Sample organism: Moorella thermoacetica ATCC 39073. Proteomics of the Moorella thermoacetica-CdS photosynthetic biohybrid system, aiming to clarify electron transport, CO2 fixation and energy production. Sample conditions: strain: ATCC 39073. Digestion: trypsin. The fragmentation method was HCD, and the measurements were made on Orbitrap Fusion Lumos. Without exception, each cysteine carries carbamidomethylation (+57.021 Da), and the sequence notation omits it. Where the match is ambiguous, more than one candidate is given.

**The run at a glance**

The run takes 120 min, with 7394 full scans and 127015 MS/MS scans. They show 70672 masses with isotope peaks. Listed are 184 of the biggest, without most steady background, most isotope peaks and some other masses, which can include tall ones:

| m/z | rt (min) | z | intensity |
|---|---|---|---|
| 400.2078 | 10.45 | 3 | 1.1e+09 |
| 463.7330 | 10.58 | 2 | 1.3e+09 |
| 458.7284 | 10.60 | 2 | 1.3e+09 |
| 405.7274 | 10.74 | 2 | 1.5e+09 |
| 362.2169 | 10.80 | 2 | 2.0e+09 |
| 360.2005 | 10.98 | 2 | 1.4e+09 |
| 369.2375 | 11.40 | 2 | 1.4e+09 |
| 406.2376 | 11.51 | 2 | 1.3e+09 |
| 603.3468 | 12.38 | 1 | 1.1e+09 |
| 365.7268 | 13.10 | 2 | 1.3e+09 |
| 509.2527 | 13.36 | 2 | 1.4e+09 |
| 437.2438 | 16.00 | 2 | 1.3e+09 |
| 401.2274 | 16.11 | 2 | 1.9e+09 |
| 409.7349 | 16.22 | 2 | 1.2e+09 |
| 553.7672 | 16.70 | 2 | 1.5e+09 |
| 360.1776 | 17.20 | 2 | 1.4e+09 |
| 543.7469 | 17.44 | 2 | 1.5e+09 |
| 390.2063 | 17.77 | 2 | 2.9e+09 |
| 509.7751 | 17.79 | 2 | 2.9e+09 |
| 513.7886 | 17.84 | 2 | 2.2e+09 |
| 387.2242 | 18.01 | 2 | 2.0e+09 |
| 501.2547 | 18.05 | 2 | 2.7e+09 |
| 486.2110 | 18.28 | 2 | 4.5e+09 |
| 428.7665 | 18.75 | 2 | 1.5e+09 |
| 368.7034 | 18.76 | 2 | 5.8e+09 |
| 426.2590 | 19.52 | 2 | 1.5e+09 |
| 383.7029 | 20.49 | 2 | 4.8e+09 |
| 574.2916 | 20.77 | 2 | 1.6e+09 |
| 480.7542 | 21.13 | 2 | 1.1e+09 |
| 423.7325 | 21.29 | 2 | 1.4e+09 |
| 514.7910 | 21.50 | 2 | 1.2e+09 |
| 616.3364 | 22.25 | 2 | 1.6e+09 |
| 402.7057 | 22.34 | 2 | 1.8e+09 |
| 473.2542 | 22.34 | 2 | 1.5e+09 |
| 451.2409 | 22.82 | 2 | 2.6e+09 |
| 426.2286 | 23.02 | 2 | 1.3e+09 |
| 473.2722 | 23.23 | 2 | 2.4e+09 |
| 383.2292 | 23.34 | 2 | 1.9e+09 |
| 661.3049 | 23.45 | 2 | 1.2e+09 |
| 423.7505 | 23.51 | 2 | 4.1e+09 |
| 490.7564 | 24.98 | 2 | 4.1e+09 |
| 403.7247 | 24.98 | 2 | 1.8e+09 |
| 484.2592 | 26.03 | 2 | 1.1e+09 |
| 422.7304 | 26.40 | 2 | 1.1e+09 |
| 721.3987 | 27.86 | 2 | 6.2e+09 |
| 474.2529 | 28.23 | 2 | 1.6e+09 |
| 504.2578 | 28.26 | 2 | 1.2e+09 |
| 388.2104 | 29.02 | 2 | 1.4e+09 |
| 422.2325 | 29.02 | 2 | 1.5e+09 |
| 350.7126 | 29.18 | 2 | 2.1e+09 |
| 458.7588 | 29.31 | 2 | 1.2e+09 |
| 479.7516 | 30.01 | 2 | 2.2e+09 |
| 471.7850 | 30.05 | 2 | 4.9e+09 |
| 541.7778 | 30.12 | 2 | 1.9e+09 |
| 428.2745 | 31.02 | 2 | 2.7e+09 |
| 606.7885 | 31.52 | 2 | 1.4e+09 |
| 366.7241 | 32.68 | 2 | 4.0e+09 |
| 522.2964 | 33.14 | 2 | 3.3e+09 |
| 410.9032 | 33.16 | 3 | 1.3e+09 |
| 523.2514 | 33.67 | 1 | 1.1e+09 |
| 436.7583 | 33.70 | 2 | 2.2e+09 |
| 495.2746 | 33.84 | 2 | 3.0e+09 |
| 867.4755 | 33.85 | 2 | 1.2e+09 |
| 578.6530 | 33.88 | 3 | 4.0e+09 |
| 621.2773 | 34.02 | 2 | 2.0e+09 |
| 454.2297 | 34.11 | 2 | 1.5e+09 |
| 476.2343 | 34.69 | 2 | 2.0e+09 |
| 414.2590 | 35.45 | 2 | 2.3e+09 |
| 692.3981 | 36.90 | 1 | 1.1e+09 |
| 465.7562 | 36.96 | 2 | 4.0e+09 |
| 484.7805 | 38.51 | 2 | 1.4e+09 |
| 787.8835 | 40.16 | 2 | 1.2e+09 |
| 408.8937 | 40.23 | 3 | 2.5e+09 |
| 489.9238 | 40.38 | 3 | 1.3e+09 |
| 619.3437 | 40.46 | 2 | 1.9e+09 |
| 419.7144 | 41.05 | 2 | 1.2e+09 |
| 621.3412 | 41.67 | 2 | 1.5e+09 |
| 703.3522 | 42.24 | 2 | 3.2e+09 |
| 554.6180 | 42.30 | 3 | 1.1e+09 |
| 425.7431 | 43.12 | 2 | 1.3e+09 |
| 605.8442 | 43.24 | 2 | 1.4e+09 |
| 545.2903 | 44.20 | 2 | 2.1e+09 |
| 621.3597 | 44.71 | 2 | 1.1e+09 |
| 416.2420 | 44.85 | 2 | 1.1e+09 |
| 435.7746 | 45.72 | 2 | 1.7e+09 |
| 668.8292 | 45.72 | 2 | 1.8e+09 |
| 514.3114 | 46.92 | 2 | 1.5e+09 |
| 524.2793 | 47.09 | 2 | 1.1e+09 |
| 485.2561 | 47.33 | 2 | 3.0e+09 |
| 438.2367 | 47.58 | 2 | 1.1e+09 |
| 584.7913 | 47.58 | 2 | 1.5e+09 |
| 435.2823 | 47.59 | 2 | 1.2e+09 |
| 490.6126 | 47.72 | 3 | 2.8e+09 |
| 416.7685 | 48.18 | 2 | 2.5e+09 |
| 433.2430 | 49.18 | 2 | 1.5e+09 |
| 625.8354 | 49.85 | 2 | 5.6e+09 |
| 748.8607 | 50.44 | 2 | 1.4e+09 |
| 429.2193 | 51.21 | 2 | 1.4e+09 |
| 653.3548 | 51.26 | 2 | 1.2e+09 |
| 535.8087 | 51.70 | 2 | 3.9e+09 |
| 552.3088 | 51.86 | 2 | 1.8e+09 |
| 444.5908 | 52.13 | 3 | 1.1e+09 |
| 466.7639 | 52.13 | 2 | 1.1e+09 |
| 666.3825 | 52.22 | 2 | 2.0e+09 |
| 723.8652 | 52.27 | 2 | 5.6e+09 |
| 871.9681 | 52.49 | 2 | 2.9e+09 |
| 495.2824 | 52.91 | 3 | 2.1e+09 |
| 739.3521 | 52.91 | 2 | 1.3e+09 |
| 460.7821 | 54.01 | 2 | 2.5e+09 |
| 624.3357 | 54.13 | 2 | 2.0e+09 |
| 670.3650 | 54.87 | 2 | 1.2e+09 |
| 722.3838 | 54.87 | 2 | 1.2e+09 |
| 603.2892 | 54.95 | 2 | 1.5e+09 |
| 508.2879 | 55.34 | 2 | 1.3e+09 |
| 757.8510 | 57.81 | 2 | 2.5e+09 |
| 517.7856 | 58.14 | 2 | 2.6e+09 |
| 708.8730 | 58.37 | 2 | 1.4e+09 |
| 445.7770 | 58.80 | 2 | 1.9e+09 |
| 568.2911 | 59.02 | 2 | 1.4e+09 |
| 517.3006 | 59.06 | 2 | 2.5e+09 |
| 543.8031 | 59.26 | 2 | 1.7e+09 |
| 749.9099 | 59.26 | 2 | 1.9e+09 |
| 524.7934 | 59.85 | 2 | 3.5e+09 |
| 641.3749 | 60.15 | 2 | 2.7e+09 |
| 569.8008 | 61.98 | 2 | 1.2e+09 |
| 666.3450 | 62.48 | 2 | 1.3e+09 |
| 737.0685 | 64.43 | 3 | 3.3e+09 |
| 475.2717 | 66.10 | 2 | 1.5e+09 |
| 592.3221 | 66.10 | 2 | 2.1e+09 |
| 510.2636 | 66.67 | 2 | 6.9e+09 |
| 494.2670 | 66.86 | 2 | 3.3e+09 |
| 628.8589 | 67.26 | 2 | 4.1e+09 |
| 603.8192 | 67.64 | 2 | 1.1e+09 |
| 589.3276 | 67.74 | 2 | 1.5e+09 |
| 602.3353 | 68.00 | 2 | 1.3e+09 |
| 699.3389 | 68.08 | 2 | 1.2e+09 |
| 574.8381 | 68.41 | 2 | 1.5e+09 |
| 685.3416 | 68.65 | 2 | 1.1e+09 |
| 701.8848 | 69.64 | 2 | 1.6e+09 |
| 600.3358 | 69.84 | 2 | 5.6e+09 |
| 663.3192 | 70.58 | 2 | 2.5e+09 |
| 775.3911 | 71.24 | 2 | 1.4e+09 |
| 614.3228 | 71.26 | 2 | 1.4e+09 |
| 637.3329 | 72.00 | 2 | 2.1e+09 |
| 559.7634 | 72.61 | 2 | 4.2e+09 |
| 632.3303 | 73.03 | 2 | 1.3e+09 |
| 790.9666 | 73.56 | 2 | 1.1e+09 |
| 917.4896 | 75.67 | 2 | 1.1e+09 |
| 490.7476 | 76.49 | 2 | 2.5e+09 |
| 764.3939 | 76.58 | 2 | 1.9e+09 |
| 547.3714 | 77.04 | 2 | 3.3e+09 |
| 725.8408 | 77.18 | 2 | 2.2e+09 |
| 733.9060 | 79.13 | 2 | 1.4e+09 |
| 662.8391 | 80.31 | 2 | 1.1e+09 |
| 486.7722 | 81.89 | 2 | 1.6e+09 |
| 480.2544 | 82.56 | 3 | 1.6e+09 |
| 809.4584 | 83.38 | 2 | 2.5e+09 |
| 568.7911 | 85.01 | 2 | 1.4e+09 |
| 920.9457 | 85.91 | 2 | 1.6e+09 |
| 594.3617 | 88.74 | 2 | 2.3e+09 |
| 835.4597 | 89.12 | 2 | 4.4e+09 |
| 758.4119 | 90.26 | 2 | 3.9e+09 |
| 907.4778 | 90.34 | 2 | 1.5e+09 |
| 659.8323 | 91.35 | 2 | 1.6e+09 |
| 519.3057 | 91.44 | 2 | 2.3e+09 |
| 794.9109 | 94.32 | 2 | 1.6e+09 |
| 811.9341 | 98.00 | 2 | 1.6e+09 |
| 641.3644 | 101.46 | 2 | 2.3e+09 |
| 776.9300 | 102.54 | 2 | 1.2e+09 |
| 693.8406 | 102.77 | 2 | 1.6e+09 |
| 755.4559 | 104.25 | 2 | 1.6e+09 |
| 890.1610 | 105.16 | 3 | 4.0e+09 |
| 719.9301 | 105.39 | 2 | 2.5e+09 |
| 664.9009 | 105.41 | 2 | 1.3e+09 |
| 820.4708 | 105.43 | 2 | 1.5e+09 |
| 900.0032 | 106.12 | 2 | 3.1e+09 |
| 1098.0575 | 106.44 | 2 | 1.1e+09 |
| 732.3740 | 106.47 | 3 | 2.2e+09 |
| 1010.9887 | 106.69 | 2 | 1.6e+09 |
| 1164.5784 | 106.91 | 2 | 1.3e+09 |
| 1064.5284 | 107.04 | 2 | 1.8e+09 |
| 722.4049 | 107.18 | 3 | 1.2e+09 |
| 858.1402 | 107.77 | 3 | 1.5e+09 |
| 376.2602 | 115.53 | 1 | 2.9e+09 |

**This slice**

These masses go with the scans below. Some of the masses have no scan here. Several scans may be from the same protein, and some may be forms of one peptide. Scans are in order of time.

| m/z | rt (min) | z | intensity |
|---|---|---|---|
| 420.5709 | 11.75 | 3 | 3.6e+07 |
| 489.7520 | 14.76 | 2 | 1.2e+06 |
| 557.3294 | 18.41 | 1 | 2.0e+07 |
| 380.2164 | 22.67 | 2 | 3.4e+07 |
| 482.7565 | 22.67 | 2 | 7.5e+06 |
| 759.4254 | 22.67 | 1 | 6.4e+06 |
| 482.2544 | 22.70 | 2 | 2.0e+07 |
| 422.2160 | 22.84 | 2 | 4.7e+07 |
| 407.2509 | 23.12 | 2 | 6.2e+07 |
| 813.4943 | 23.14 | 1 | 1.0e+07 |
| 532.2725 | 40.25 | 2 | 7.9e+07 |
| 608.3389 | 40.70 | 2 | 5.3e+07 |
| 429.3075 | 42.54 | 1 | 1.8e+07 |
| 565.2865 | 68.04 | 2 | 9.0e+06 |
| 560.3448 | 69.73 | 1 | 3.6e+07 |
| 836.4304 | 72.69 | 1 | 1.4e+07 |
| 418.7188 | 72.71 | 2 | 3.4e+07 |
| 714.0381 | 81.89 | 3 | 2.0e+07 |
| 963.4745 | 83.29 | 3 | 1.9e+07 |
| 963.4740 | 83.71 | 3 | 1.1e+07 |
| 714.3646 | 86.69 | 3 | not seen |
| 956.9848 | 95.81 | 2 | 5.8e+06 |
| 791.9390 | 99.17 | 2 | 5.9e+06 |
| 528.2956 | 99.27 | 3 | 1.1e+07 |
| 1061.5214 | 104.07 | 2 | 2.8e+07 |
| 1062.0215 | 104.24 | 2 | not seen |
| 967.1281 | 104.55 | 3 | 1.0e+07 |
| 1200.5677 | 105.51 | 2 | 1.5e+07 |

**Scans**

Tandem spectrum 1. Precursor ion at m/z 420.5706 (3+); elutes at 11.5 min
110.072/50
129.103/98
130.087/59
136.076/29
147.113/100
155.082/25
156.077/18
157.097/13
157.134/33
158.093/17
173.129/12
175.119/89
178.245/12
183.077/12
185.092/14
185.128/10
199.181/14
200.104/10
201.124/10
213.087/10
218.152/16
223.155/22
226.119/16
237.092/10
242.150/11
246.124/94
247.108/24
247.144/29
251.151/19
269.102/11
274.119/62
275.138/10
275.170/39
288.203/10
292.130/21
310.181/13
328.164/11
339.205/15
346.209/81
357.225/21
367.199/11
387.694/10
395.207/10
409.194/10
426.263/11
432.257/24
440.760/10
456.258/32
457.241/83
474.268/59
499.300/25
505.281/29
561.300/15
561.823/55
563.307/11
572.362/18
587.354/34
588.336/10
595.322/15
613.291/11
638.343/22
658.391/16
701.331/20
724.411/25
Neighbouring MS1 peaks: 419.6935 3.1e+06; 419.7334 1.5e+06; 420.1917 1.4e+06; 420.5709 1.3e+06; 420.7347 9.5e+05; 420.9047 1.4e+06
ID: HLERPQPGVAR
How sure: near certain
Competing matches: none
Interpreted peaks: y1 (175.119), y10^2 (561.823), immonium H (110.072), y9^2 (505.281), y7 (724.411), y5 (499.300), a2 (223.155), b2 (251.151), y1-NH3 (158.093), y8^2 (440.760)

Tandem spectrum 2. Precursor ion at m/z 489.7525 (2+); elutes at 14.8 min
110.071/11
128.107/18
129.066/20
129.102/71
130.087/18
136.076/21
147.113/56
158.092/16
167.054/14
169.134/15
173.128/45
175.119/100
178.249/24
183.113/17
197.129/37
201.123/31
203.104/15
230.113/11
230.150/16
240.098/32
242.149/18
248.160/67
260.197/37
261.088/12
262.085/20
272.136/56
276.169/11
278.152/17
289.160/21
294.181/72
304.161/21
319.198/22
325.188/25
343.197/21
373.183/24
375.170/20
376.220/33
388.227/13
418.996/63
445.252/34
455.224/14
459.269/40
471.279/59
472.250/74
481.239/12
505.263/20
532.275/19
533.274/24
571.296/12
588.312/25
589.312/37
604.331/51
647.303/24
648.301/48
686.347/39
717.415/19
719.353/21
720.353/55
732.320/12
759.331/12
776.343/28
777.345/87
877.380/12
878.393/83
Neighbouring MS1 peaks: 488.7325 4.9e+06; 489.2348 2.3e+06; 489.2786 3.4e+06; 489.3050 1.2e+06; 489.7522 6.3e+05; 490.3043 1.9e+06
ID: M(+15.99)NIVQETK
How sure: likely
Competing matches: none
Interpreted peaks: y1-H2O (129.102), y2 (248.160), y1 (147.113), y5 (604.331), b2 (262.085), b3 (375.170), y4 (505.263), y6 (717.415), y1-NH3 (130.087), y2-H2O (230.150), prec-NH3^2 (481.239)

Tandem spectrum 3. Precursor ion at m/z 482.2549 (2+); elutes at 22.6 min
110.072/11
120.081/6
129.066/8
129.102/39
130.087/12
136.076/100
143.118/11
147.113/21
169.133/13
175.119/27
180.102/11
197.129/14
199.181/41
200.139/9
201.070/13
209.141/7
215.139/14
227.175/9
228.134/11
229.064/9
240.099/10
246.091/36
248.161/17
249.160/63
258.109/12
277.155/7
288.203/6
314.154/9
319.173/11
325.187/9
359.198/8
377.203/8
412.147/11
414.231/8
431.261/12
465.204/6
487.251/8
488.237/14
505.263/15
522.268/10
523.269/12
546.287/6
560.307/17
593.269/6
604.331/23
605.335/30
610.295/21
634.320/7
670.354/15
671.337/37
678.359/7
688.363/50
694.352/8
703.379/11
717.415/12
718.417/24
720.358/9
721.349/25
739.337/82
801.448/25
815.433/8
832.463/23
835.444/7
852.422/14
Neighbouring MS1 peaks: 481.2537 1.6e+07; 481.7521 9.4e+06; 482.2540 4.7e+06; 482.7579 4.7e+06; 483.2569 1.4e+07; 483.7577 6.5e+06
ID: MNIVQETK via the M+1 peak
How sure: near certain
Competing matches: none
Interpreted peaks: y1-H2O (129.102), b2 (246.091), y5 iso1 (605.335), y6 iso1 (718.417), y5 (604.331), y1 (147.113), y2 (248.161), y4 (505.263), y4-NH3 (488.237), y6 (717.415), y1-NH3 (130.087), b2-NH3 (229.064), y4-H2O (487.251), y3 (377.203)

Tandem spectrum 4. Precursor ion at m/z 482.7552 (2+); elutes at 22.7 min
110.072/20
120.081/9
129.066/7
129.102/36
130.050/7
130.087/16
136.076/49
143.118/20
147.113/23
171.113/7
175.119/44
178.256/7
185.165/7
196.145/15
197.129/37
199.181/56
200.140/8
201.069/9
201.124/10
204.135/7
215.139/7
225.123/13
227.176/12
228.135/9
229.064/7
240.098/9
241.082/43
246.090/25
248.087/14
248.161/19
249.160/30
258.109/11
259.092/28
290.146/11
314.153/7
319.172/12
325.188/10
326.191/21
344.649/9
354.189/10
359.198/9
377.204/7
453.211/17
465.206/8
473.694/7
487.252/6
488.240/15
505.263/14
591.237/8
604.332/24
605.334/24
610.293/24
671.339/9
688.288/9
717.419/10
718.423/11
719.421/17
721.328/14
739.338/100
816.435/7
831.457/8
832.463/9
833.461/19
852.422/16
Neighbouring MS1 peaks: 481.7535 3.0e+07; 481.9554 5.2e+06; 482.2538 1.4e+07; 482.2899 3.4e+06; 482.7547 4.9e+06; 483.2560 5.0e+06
ID: MNIVQETK via the M+2 peak
How sure: near certain
Competing matches: none
Interpreted peaks: y1-H2O (129.102), b2 (246.090), y5 iso1 (605.334), y5 (604.332), y1 (147.113), y7 iso2 (833.461), y2 (248.161), y6 iso2 (719.421), y1-NH3 (130.087), y4-NH3 (488.240), y4 (505.263), y6 iso1 (718.423), y6 (717.419), y3-H2O (359.198), y7 iso1 (832.463), y7 (831.457), b2-NH3 (229.064), y3 (377.204), y4-H2O (487.252)

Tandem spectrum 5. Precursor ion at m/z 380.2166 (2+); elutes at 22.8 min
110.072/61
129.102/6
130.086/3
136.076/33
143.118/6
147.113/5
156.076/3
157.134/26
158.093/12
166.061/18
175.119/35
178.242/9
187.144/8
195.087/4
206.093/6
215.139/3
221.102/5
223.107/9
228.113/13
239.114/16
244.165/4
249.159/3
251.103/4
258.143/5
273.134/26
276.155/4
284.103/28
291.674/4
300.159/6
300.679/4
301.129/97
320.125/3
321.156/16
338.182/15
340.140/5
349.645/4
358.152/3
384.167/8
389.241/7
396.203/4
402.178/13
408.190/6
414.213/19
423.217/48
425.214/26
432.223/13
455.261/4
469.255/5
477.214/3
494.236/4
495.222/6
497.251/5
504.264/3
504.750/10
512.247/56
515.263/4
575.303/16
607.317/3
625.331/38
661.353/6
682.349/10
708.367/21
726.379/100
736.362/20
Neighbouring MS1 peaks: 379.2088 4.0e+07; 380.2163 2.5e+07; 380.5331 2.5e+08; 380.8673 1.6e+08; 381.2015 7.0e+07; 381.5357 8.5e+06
ID: AIADLEK
How sure: very likely
Competing matches: none
Interpreted peaks: a2 (157.134), y5 (575.303), y3 (389.241), y1-H2O (129.102), y2-H2O (258.143), y1 (147.113), y2 (276.155), y4 (504.264), y1-NH3 (130.086)

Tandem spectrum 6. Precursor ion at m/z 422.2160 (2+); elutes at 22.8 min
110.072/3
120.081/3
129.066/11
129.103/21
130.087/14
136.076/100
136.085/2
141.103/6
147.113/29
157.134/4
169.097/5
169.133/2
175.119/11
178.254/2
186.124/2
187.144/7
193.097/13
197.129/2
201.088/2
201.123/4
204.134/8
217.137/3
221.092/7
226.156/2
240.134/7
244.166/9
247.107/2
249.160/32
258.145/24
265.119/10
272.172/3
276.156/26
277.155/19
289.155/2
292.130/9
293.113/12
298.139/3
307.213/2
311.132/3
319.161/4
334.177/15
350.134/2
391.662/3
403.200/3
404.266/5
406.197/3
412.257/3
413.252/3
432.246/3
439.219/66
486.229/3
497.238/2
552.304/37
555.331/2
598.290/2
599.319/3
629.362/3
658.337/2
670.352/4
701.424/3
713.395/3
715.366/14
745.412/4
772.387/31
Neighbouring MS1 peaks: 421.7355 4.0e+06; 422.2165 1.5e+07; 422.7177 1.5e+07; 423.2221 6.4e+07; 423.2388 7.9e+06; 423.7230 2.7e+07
ID: AGYIYEK
How sure: near certain
Competing matches: none
Interpreted peaks: immonium Y (136.076), y3 (439.219), y4 (552.304), internal YI-CO (249.160), y6 (772.387), y1 (147.113), y2 (276.156), y2-H2O (258.145), y1-H2O (129.103), internal YI (277.155), internal GYI (334.177), y1-NH3 (130.087), y5 (715.366), internal GY-CO (193.097), internal YE (293.113), b2 (129.066), internal YE-CO (265.119), b3 (292.130), internal GY (221.092), internal IYE (406.197), internal GYIY (497.238)

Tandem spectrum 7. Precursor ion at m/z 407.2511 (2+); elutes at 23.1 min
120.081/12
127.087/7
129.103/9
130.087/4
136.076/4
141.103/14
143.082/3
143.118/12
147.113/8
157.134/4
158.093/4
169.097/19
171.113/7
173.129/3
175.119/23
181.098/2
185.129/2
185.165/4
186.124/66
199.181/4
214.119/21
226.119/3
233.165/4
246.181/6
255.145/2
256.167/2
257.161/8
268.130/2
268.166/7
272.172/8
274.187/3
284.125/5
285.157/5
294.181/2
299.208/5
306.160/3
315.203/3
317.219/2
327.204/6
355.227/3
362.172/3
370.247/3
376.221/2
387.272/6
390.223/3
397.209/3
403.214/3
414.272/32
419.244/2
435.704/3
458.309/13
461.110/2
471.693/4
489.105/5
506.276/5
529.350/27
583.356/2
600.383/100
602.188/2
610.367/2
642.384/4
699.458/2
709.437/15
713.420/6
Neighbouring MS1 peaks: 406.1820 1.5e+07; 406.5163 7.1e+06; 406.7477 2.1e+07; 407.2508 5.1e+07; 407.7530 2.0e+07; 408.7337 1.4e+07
ID: NVAAAIVR
How sure: near certain
Competing matches: none
Interpreted peaks: y6 (600.383), a2 (186.124), y5 (529.350), y1 (175.119), b2 (214.119), y4 (458.309), internal VA-CO (143.118), a3 (257.161), internal VA (171.113), internal AAAI (327.204), y3 (387.272), b3 (285.157), y1-NH3 (158.093), internal AI-CO (157.134), y2 (274.187), internal AA (143.082), y3-NH3 (370.247), b3-NH3 (268.130), y6-NH3 (583.356), internal AAI (256.167), internal AI (185.129), y7 (699.458)

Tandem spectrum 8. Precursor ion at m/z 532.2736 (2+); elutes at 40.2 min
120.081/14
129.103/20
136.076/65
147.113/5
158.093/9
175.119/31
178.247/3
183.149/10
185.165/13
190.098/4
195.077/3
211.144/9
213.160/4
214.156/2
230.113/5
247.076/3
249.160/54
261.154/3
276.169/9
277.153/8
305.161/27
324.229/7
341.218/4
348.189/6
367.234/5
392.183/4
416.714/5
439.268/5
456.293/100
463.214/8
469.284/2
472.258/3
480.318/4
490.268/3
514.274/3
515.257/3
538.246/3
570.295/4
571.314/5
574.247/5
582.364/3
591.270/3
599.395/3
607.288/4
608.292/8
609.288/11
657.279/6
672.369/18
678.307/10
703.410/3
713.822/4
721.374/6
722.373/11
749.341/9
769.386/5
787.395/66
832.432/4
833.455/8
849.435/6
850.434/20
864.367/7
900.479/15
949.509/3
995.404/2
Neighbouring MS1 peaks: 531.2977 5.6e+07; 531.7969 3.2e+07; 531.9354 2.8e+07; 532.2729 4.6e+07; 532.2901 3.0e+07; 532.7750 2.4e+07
ID: YLDTDPALR
How sure: near certain
Competing matches: none
Interpreted peaks: y4 (456.293), y7 (787.395), immonium Y (136.076), a2 (249.160), y1 (175.119), y6 (672.369), y8 (900.479), y1-NH3 (158.093), b2 (277.153), y4-NH3 (439.268), y7-H2O (769.386), b3 (392.183)

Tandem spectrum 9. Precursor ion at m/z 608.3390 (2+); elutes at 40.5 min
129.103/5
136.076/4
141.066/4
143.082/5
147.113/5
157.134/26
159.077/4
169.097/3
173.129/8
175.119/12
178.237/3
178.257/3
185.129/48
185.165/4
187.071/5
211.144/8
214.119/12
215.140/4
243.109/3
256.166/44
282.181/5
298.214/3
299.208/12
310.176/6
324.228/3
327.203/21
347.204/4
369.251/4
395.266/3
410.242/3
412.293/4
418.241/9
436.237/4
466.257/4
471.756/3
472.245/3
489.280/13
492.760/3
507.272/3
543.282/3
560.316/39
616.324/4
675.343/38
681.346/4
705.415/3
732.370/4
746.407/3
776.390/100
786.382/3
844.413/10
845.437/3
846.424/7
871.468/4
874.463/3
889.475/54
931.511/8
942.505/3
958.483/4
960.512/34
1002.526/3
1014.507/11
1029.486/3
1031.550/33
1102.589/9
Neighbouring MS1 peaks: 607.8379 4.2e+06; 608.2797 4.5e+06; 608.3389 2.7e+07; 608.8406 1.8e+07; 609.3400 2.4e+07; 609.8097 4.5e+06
ID: LAAALTDAAATAR
How sure: near certain
Competing matches: none
Interpreted peaks: y8 (776.390), y9 (889.475), b2 (185.129), b3 (256.166), y6 (560.316), y7 (675.343), y10 (960.512), y11 (1031.550), a2 (157.134), b4 (327.203), y5 (489.280), internal AAA (214.119), a4 (299.208), y1 (175.119), y12 (1102.589), y4 (418.241), internal AA (143.082), internal DA (187.071), internal LT (215.140), y9-H2O (871.468), y3 (347.204), internal DA-CO (159.077), y9-H2O^2 (436.237), y10-H2O^2 (471.756), y11-H2O^2 (507.272), y10-H2O (942.505)

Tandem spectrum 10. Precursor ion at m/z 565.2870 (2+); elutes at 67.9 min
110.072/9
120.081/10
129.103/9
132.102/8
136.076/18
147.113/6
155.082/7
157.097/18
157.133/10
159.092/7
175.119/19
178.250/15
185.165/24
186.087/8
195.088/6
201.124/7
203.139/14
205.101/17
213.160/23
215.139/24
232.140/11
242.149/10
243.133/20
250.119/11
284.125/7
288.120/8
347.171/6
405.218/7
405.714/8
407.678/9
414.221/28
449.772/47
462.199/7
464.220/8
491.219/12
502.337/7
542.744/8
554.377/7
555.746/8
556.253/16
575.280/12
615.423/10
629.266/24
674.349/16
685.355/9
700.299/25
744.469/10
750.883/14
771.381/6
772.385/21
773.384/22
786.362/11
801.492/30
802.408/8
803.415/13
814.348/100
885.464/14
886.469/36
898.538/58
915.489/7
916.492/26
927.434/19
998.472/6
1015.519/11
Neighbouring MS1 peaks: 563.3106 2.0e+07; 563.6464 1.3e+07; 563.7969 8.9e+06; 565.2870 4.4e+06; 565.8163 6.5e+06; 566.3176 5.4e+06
ID: THGDFAANLAL
How sure: near certain
Competing matches: none
Interpreted peaks: b8 (814.348), b6 (629.266), b9 (927.434), y2 (203.139), immonium F (120.081), b8^2 (407.678), immonium H (110.072), b9^2 (464.220), y1 (132.102), b10 (998.472)

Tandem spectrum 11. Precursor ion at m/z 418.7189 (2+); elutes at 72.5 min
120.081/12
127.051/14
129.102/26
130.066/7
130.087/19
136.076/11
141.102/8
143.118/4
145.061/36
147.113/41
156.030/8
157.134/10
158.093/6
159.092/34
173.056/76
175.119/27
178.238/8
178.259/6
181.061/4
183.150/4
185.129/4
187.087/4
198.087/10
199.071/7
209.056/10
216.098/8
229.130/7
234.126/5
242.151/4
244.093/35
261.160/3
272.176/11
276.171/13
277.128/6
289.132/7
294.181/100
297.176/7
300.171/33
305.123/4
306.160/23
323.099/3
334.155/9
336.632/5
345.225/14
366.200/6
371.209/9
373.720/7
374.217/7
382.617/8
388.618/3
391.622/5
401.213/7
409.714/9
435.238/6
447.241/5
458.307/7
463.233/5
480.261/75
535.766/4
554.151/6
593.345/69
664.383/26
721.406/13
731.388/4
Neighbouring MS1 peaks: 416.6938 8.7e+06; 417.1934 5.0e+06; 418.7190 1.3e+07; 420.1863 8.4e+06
ID: DGALWFK
How sure: near certain
Competing matches: none
Interpreted peaks: y2 (294.181), b2 (173.056), y3 (480.261), y4 (593.345), y1 (147.113), a2 (145.061), b3 (244.093), immonium W (159.092), internal LW (300.171), y1-H2O (129.102), y5 (664.383), internal WF-CO (306.160), y1-NH3 (130.087), y2-H2O (276.171), y6 (721.406), immonium F (120.081), internal LW-CO (272.176), internal AL-CO (157.134), internal ALW (371.209), internal WF (334.155), prec-H2O^2 (409.714), a3 (216.098), y4^2 (297.176), y3-NH3 (463.233), internal LWF (447.241), internal AL (185.129), internal GAL (242.151)

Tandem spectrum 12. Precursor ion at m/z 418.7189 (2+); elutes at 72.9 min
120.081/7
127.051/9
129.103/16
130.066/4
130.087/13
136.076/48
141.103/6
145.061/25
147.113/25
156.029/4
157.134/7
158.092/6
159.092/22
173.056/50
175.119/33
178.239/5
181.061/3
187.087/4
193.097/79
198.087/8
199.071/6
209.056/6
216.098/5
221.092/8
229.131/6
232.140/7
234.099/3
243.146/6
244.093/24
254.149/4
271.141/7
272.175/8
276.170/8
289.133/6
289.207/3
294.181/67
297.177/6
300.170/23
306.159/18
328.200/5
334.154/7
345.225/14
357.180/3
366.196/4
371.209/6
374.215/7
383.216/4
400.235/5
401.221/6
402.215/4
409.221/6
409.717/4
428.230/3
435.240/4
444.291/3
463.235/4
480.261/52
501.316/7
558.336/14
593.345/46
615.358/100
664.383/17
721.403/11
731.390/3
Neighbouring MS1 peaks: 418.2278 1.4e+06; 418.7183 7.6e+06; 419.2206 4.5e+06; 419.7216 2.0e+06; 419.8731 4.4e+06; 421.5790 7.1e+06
The same precursor as scan 11 and at about the same time. Shared peaks include scan 11's b3, y1, y2, y3, y4, y4^2, y5 and y6.
ID: DGALWFK
How sure: near certain
Competing matches: none
Interpreted peaks: y2 (294.181), y3 (480.261), b2 (173.056), y4 (593.345), y1 (147.113), a2 (145.061), b3 (244.093), internal LW (300.170), immonium W (159.092), internal WF-CO (306.159), y5 (664.383), y1-H2O (129.103), y1-NH3 (130.087), y6 (721.403), internal LW-CO (272.175), y2-H2O (276.170), immonium F (120.081), internal WF (334.154), internal ALW (371.209), y4^2 (297.177), a3 (216.098), y3-NH3 (463.235), prec-H2O^2 (409.717), internal GALW (428.230), b4 (357.180)

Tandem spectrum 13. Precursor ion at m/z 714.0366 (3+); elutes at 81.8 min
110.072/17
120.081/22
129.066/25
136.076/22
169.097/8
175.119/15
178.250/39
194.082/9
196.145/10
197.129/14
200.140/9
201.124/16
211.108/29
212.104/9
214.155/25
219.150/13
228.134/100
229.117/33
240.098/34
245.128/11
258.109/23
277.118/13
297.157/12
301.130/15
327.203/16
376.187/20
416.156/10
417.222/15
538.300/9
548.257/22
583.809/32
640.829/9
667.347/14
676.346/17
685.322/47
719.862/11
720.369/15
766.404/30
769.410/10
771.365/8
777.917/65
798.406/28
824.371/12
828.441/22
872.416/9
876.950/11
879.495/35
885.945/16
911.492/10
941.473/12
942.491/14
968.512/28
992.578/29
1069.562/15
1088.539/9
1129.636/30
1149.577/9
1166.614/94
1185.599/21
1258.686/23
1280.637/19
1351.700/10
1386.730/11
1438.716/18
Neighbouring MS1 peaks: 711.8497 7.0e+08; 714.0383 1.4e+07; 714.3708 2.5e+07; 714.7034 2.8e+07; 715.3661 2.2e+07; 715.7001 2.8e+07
ID: VQVEFVSANPTGLLHMGNAR
How sure: near certain
Competing matches: none
Interpreted peaks: b2 (228.134), y11 (1166.614), y6 (685.322), internal VE (229.117), y11^2 (583.809), b2-NH3 (211.108), y7 (798.406), y9 (968.512), immonium F (120.081), y5 (548.257), internal VEF (376.187), y12 (1280.637), y14 (1438.716), immonium H (110.072), y13^2 (676.346), internal VE-CO (201.124), b3 (327.203), y1 (175.119), y10 (1069.562), y4 (417.222), y14^2 iso1 (720.369), y13-H2O^2 (667.347), internal EF (277.118), y14^2 (719.862), y8 (911.492), y15^2 (769.410), y13 (1351.700), internal NP (212.104), a2 (200.140), y11-NH3 (1149.577), y12^2 (640.829)
Another precursor seems to contribute: EQIDTPAQEHLIVELYSR, 3+, precursor 714.37. Ions: b2 (258.109), y4 (538.300), y7 (879.495), y8 (992.578), y9 (1129.636), y10 (1258.686), y11 (1386.730)

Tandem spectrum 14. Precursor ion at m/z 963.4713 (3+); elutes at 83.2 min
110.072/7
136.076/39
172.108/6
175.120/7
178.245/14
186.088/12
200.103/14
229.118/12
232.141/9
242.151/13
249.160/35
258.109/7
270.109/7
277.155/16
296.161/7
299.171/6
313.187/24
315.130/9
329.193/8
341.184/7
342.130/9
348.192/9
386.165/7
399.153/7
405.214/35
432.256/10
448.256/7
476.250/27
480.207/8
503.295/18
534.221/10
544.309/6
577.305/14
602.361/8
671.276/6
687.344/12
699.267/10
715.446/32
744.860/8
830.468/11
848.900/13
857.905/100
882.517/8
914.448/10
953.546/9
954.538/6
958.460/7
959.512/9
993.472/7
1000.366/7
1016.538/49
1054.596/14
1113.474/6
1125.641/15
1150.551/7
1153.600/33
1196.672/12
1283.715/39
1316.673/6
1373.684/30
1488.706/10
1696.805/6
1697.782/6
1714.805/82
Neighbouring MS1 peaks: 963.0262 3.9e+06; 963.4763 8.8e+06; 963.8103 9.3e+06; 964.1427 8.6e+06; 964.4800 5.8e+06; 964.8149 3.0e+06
ID: YLQALGQEASIPEDGYHGEDLVATVGR
How sure: near certain
Competing matches: none
Interpreted peaks: y16^2 (857.905), y16 (1714.805), y10 (1016.538), immonium Y (136.076), b3 (405.214), a2 (249.160), y11 (1153.600), y7 (715.446), y13 (1373.684), b4 (476.250), internal LQA (313.187), y5 (503.295), b2 (277.155), internal QA (200.103), y11^2 (577.305), y16-H2O^2 (848.900), internal LQ (242.151), y13^2 (687.344), internal GQ (186.088), y8 (830.468), y14 (1488.706), y4 (432.256), y17^2 (914.448), internal PED (342.130), y2 (232.141), internal GQE (315.130), y9 (959.512), y14^2 (744.860), y6 (602.361), internal GQEA (386.165), y22^2 (1150.551), y19^2 (993.472), y1 (175.120), internal QE (258.109), a4 (448.256), internal PEDG (399.153), immonium H (110.072), y16-NH3 (1697.782), y16-H2O (1696.805), internal LGQ (299.171), internal QA-CO (172.108), y12 (1316.673)
Another precursor seems to contribute: VEVSNISAATAQLALQGPR, 2+, precursor 963.03. Ions: b2 (229.118), y3 (329.193), y8 (882.517), y10 (1054.596), y11 (1125.641), y12 (1196.672), y13 (1283.715)

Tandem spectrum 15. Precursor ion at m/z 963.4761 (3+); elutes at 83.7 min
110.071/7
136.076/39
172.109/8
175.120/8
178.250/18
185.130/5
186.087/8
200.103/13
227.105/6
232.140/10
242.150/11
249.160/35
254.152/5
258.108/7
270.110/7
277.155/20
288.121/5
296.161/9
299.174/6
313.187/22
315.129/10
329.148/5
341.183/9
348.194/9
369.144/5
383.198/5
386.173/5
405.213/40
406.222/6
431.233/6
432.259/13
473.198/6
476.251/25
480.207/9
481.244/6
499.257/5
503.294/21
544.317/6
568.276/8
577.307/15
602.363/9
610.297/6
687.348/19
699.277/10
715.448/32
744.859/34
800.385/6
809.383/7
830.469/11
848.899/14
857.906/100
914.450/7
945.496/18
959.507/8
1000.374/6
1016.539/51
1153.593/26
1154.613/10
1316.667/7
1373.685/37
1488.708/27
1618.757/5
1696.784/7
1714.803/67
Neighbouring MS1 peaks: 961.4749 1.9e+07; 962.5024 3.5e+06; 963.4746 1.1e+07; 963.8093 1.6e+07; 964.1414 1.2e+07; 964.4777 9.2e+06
Same precursor as scan 14. Recurring here: scan 14's y12, y13, y13^2, y14, y14^2, y16, y16^2 and y17^2.
ID: YLQALGQEASIPEDGYHGEDLVATVGR
How sure: near certain
Competing matches: none
Interpreted peaks: y16^2 (857.906), y16 (1714.803), y10 (1016.539), b3 (405.213), immonium Y (136.076), y13 (1373.685), a2 (249.160), y14^2 (744.859), y7 (715.448), y14 (1488.708), y11 (1153.593), b4 (476.251), internal LQA (313.187), y5 (503.294), b2 (277.155), y13^2 (687.348), y11^2 (577.307), y16-H2O^2 (848.899), internal QA (200.103), y4 (432.259), y8 (830.469), internal LQ (242.150), y2 (232.140), internal GQE (315.129), internal PEDGYH (699.277), y6 (602.363), internal GQ (186.087), y1 (175.120), y9 (959.507), internal QA-CO (172.109), immonium H (110.071), internal QE (258.108), y17^2 (914.450), y16-H2O (1696.784), y15^2 (809.383), internal EAS-H2O (270.110), y12 (1316.667), y15-H2O^2 (800.385), internal PE (227.105), internal LGQ (299.174), internal EAS (288.121), internal QEA (329.148), internal AL (185.130)

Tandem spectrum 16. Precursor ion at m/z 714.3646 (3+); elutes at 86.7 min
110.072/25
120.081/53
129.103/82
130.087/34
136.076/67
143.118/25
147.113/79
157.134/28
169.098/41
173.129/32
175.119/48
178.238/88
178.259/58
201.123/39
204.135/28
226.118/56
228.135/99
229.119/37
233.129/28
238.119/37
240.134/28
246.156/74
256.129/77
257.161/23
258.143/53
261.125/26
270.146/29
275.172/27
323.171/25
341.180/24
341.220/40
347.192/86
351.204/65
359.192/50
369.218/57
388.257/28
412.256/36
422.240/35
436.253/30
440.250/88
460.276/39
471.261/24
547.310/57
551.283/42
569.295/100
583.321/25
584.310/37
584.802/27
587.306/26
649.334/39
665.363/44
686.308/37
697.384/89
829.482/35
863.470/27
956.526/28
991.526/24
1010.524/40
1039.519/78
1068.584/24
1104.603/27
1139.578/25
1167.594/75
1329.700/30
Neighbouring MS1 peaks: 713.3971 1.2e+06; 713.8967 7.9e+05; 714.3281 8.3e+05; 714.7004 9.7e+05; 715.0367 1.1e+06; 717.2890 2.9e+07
Compared with scan 13, the neutral mass is about 0.98 Da heavier. Shared peaks include scan 13's b2 and y1. Shifted by that mass: scan 13's y6 to 686.308, y11 to 1167.594.
ID: VQVEFVSANPTGLLHMGN(+0.98)AR
How sure: likely
Competing matches: none
Interpreted peaks: b2 (228.135), y11 (1167.594), y2 (246.156), immonium F (120.081), y1 (175.119), y6 (686.308), immonium H (110.072)

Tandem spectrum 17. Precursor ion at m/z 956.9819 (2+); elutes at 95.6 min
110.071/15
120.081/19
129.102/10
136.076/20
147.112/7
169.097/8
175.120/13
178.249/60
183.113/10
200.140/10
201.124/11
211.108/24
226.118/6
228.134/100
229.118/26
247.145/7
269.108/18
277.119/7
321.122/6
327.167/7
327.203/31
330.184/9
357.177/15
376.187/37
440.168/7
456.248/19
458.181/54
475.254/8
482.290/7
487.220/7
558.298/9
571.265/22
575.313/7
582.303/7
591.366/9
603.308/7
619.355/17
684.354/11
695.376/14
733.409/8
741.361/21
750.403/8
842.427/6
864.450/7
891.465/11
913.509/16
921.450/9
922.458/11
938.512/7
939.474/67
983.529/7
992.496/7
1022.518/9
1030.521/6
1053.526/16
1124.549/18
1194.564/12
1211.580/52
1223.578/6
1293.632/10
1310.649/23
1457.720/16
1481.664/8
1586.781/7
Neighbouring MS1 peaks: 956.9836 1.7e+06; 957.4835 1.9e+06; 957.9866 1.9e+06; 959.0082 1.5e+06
Relative to scan 13, the neutral mass is about 227.14 Da lighter. Shared peaks include scan 13's b2 and b3. Moved by the same mass: scan 13's y5 to 321.122 (y3 here), y6 to 458.181 (y4 here), y7 to 571.265 (y5 here), y8 to 684.354 (y6 here), y9 to 741.361 (y7 here).
ID: VQVEFVSANPTGLLHMGN
How sure: near certain
Competing matches: none
Interpreted peaks: b2 (228.134), y9 (939.474), y4 (458.181), y12 (1211.580), internal VEF (376.187), b3 (327.203), internal VE (229.118), b2-NH3 (211.108), y13 (1310.649), y5 (571.265), y7 (741.361), b4 (456.248), immonium F (120.081), internal HM (269.108), y11 (1124.549), internal PTGLLH (619.355), y14 (1457.720), y10 (1053.526), internal QVE (357.177), immonium H (110.071), y12-NH3 (1194.564), internal VE-CO (201.124), y6 (684.354), y9-NH3 (922.458), a2 (200.140), y13-NH3 (1293.632), y9-H2O (921.450), internal VEFV (475.254), b5 (603.308), internal FV (247.145), internal EF (277.119), y4-H2O (440.168), y15 (1586.781), y8 (842.427), y3 (321.122)

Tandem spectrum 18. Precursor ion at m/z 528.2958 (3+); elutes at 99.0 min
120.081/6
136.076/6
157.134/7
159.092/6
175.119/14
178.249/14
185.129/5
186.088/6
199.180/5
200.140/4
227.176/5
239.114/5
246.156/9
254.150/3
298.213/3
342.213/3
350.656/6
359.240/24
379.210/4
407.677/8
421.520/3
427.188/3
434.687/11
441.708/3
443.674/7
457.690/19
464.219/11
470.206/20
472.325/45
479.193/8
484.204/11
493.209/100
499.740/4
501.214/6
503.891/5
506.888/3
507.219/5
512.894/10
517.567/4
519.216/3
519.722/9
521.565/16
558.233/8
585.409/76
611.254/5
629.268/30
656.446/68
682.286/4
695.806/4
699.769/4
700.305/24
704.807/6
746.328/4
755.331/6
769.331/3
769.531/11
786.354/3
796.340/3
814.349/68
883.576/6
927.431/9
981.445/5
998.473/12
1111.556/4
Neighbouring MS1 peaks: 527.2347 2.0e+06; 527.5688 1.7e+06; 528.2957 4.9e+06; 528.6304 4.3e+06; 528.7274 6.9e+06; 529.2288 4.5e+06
Compared with scan 10, this peptide measures about 453.31 Da heavier. Shared peaks include that scan's b6, b8, b8^2, b9, b9^2 and b10. Shifted by that mass: scan 10's y1 to 585.409 (y5 here), y2 to 656.446 (y6 here).
ID: THGDFAANLALLLAR
How sure: near certain
Competing matches: none
Interpreted peaks: y5 (585.409), b8 (814.349), y6 (656.446), y4 (472.325), b6 (629.268), b7 (700.305), y3 (359.240), y1 (175.119), b10 (998.473), b9^2 (464.219), y7 (769.531), b9 (927.431), y2 (246.156), b5 (558.233), b8^2 (407.677), internal LA-CO (157.134), b7^2 (350.656), immonium F (120.081), internal AN (186.088), y8 (883.576), internal LA (185.129), b2 (239.114), b10-NH3 (981.445), internal LL-CO (199.180), internal LL (227.176), b6-H2O (611.254), b11 (1111.556), b10^2 (499.740), a8 (786.354), b8-H2O (796.340), internal LAL (298.213), y3-NH3 (342.213)

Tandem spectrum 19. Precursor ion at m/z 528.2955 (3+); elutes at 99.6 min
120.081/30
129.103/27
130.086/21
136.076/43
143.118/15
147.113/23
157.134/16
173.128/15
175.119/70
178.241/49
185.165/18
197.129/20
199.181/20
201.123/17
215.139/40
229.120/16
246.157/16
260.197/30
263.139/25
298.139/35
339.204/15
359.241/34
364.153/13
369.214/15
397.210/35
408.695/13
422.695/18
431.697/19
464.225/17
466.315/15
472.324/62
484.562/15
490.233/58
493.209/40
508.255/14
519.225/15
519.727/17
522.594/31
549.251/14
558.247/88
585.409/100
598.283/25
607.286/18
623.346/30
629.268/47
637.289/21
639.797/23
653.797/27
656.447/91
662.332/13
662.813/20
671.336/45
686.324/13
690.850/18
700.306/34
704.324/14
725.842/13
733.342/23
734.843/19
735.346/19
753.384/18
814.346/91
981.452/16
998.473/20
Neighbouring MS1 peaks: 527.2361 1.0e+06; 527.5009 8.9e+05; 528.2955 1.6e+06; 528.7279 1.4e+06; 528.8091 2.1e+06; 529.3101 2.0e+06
Same precursor as scan 18. Shared peaks include scan 18's b9^2, b10, y1, y2, y3, y4, y5 and y6.
ID: THGDFAANLALLLAR
How sure: near certain
Competing matches: none
Interpreted peaks: y5 (585.409), y6 (656.447), b8 (814.346), y1 (175.119), y4 (472.324), b6 (629.268), y3 (359.241), b7 (700.306), immonium F (120.081), b10 (998.473), b9^2 (464.225), b10-NH3 (981.452), y2 (246.157)

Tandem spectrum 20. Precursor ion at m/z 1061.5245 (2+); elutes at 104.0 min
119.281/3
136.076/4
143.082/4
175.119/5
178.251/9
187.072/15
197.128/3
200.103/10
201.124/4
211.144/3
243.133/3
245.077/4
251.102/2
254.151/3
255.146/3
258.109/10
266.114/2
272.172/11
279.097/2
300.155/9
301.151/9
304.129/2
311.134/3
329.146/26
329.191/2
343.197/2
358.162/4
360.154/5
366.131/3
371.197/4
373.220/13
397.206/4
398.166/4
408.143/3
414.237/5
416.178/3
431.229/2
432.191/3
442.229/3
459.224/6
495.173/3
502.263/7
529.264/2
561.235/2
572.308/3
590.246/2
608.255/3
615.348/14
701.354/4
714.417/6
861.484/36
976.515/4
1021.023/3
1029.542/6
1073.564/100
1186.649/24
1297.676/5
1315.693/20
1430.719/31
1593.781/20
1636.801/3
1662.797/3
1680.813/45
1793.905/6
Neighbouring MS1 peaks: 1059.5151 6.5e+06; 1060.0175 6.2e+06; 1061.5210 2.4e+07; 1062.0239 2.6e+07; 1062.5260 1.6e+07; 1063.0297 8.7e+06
ID: AAGEISYDELPDFVIETPR
How sure: near certain
Competing matches: none
Interpreted peaks: y9 (1073.564), y14 (1680.813), y7 (861.484), y12 (1430.719), b4 (329.146), y10 (1186.649), y11 (1315.693), y13 (1593.781), internal GE (187.072), y5 (615.348), y3 (373.220), y2 (272.172), internal AGE (258.109), b3 (200.103), a4 (301.151), internal GEI (300.155), y4 (502.263), y15 (1793.905), internal PDFV (459.224), y6 (714.417), a5 (414.237), y11-H2O (1297.676), y1 (175.119), internal PDF (360.154), b2 (143.082), internal IS (201.124), y8 (976.515), internal DEL (358.162), immonium Y (136.076), internal DE (245.077), internal PDFVIE (701.354), b4-H2O (311.134), b5 (442.229), internal LP (211.144), internal SYD (366.131), y2-NH3 (255.146), internal EI (243.133), y14-H2O (1662.797), internal PDFVI (572.308), internal SYDE (495.173), internal YDE (408.143), b6 (529.264), internal SY (251.102), internal YD (279.097)

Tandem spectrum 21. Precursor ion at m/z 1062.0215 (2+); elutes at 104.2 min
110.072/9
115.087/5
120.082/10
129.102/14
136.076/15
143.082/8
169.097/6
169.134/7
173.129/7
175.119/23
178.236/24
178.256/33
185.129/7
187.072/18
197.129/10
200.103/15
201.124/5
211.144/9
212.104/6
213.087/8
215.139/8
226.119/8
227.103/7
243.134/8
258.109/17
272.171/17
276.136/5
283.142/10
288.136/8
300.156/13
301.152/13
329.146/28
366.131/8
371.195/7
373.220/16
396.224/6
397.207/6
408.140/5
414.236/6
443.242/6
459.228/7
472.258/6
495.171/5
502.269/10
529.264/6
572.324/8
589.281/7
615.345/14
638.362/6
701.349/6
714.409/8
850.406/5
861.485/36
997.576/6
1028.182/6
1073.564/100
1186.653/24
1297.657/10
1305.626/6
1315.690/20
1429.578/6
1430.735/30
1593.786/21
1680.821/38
ID: AAGEISYDELPDFVIETPR via the M+1 peak
How sure: near certain
Competing matches: none
Interpreted peaks: y9 (1073.564), y14 (1680.821), y7 (861.485), y12 (1430.735), b4 (329.146), y10 (1186.653), y1 (175.119), y13 (1593.786), y11 (1315.690), internal GE (187.072), y2 (272.171), internal AGE (258.109), y3 (373.220), b3 (200.103), immonium Y (136.076), y5 (615.345), a4 (301.152), internal GEI (300.156), y4 (502.269), immonium F (120.082), internal LP (211.144), y6 (714.409), internal EI (243.134), internal SYD (366.131), internal PD (213.087), internal EI-CO (215.139), b2 (143.082), internal PDFV (459.228), internal IS-CO (173.129), internal AGEI (371.195), internal PDFVIE (701.349), b6 (529.264), internal SYDE (495.171), internal IS (201.124), internal YDE (408.140), a2 (115.087)

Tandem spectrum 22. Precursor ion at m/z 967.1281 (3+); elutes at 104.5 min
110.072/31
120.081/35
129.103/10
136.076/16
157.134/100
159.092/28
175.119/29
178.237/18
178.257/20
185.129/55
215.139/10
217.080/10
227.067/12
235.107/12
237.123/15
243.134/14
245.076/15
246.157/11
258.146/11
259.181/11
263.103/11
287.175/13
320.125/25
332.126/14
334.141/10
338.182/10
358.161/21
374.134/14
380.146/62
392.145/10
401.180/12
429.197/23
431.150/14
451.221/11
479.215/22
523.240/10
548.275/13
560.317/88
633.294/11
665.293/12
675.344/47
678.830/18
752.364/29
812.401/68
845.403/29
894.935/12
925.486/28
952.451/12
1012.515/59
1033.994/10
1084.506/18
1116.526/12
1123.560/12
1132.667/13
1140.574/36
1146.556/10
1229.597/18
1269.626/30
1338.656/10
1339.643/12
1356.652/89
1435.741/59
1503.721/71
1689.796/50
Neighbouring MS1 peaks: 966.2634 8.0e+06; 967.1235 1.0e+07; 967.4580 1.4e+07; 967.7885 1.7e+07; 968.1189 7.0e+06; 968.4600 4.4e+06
ID: ALEDFGVTYDVWFSEQSLHDSGAVAR
How sure: near certain
Competing matches: none
Interpreted peaks: a2 (157.134), y13 (1356.652), y6 (560.317), y14 (1503.721), y8 (812.401), internal TYD (380.146), y10 (1012.515), b2 (185.129), y15 (1689.796), y7 (675.344), y11 (1140.574), immonium F (120.081), immonium H (110.072), y12 (1269.626), y1 (175.119), y14^2 (752.364), y15^2 (845.403), immonium W (159.092), y9 (925.486), internal DFG (320.125), b4 (429.197), internal VTYD (479.215), internal LED (358.161), y19^2 (1084.506), y13^2 (678.830), immonium Y (136.076), internal ED (245.076), internal EDF-H2O (374.134), internal LE (243.134), y16^2 (894.935), internal DVW (401.180), y17^2 (952.451), internal ED-H2O (227.067), internal FS (235.107), y11-NH3 (1123.560), y2 (246.157), internal DF (263.103), b6 (633.294), internal GVT (258.146), internal LE-CO (215.139), internal SE (217.080), internal EDF (392.145), internal SLH (338.182)

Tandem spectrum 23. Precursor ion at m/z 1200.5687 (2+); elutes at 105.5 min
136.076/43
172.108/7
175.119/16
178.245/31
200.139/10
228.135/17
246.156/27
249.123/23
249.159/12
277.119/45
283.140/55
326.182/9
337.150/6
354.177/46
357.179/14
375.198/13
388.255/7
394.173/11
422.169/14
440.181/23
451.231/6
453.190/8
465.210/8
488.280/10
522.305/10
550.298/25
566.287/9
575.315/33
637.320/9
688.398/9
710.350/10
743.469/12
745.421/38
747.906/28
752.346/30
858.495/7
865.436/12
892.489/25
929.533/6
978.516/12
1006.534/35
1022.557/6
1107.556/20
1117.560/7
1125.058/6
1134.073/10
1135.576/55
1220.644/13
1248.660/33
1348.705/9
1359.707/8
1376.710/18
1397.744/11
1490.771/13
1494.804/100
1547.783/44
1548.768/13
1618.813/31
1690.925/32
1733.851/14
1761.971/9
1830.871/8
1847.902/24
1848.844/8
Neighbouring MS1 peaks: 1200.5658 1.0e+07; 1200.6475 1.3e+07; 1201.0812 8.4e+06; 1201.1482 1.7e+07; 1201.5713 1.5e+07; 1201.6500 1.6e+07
ID: EFYINDAGNQIENFGLSLEAR
How sure: very likely
Competing matches: none
Interpreted peaks: y10 (1135.576), b2 (277.119), y14 (1547.783), immonium Y (136.076), y7 (745.421), y9 (1006.534), y11 (1248.660), y5 (575.315), y15 (1618.813), y2 (246.156), y8 (892.489), y17 (1847.902), a2 (249.123), b3 (440.181), y12 (1376.710), y1 (175.119), b3-H2O (422.169), y16 (1733.851), y13 (1490.771), y3 (375.198), y4 (488.280), y6 (688.398), y17-NH3 (1830.871), y10-H2O (1117.560)
Another precursor seems to contribute: NLEPGQAPVPPEELADLLELQK, 2+, precursor 1200.64. Ions: b2 (228.135), b3 (357.179), y3 (388.255), b7 (710.350), y6 (743.469), y7 (858.495), y8 (929.533), y13 (1494.804), y15 (1690.925), y16 (1761.971)

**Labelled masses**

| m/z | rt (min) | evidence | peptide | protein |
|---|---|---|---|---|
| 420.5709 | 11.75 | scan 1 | HLERPQPGVAR | argS |
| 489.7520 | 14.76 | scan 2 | M(+15.99)NIVQETK (uncertain) | argS, if the peptide is right |
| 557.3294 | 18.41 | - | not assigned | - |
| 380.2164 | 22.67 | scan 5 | AIADLEK | argS |
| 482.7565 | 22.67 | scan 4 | MNIVQETK via the M+2 peak | argS |
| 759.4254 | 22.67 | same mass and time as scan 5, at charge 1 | AIADLEK | argS |
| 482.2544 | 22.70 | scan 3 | MNIVQETK via the M+1 peak | argS |
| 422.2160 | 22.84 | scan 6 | AGYIYEK | argS |
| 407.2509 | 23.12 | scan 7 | NVAAAIVR | argS |
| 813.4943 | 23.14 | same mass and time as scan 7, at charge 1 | NVAAAIVR | argS |
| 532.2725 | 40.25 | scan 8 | YLDTDPALR | argS |
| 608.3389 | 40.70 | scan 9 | LAAALTDAAATAR | argS |
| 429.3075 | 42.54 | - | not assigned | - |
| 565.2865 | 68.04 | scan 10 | THGDFAANLAL | argS |
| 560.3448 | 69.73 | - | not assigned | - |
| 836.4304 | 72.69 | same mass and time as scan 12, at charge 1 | DGALWFK | argS |
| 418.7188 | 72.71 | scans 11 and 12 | DGALWFK | argS |
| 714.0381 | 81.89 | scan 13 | VQVEFVSANPTGLLHMGNAR | argS |
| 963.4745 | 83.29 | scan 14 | YLQALGQEASIPEDGYHGEDLVATVGR | argS |
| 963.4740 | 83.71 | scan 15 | YLQALGQEASIPEDGYHGEDLVATVGR | argS |
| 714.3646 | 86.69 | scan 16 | VQVEFVSANPTGLLHMGN(+0.98)AR (uncertain) | argS, if the peptide is right |
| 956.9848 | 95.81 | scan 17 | VQVEFVSANPTGLLHMGN | argS |
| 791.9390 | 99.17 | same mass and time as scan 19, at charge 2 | THGDFAANLALLLAR | argS |
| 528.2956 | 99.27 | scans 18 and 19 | THGDFAANLALLLAR | argS |
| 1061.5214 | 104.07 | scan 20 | AAGEISYDELPDFVIETPR | argS |
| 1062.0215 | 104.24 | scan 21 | AAGEISYDELPDFVIETPR via the M+1 peak | argS |
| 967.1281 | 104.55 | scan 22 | ALEDFGVTYDVWFSEQSLHDSGAVAR | argS |
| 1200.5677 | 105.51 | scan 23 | EFYINDAGNQIENFGLSLEAR | argS |

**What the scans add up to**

- Scans 1, 3, 4, 5, 6, 7, 8, 9, 10, 11, 12, 13, 14, 15, 17, 18, 19, 20, 21, 22 and 23: 16 peptides of Arginine--tRNA ligase (argS, Q2RFU7). These scans cover residues 1-8, 11-42, 45-59, 67-85, 128-147, 169-216, 225-233 and 252-298 of its 560 residues. Scans 2 and 16 may belong here too.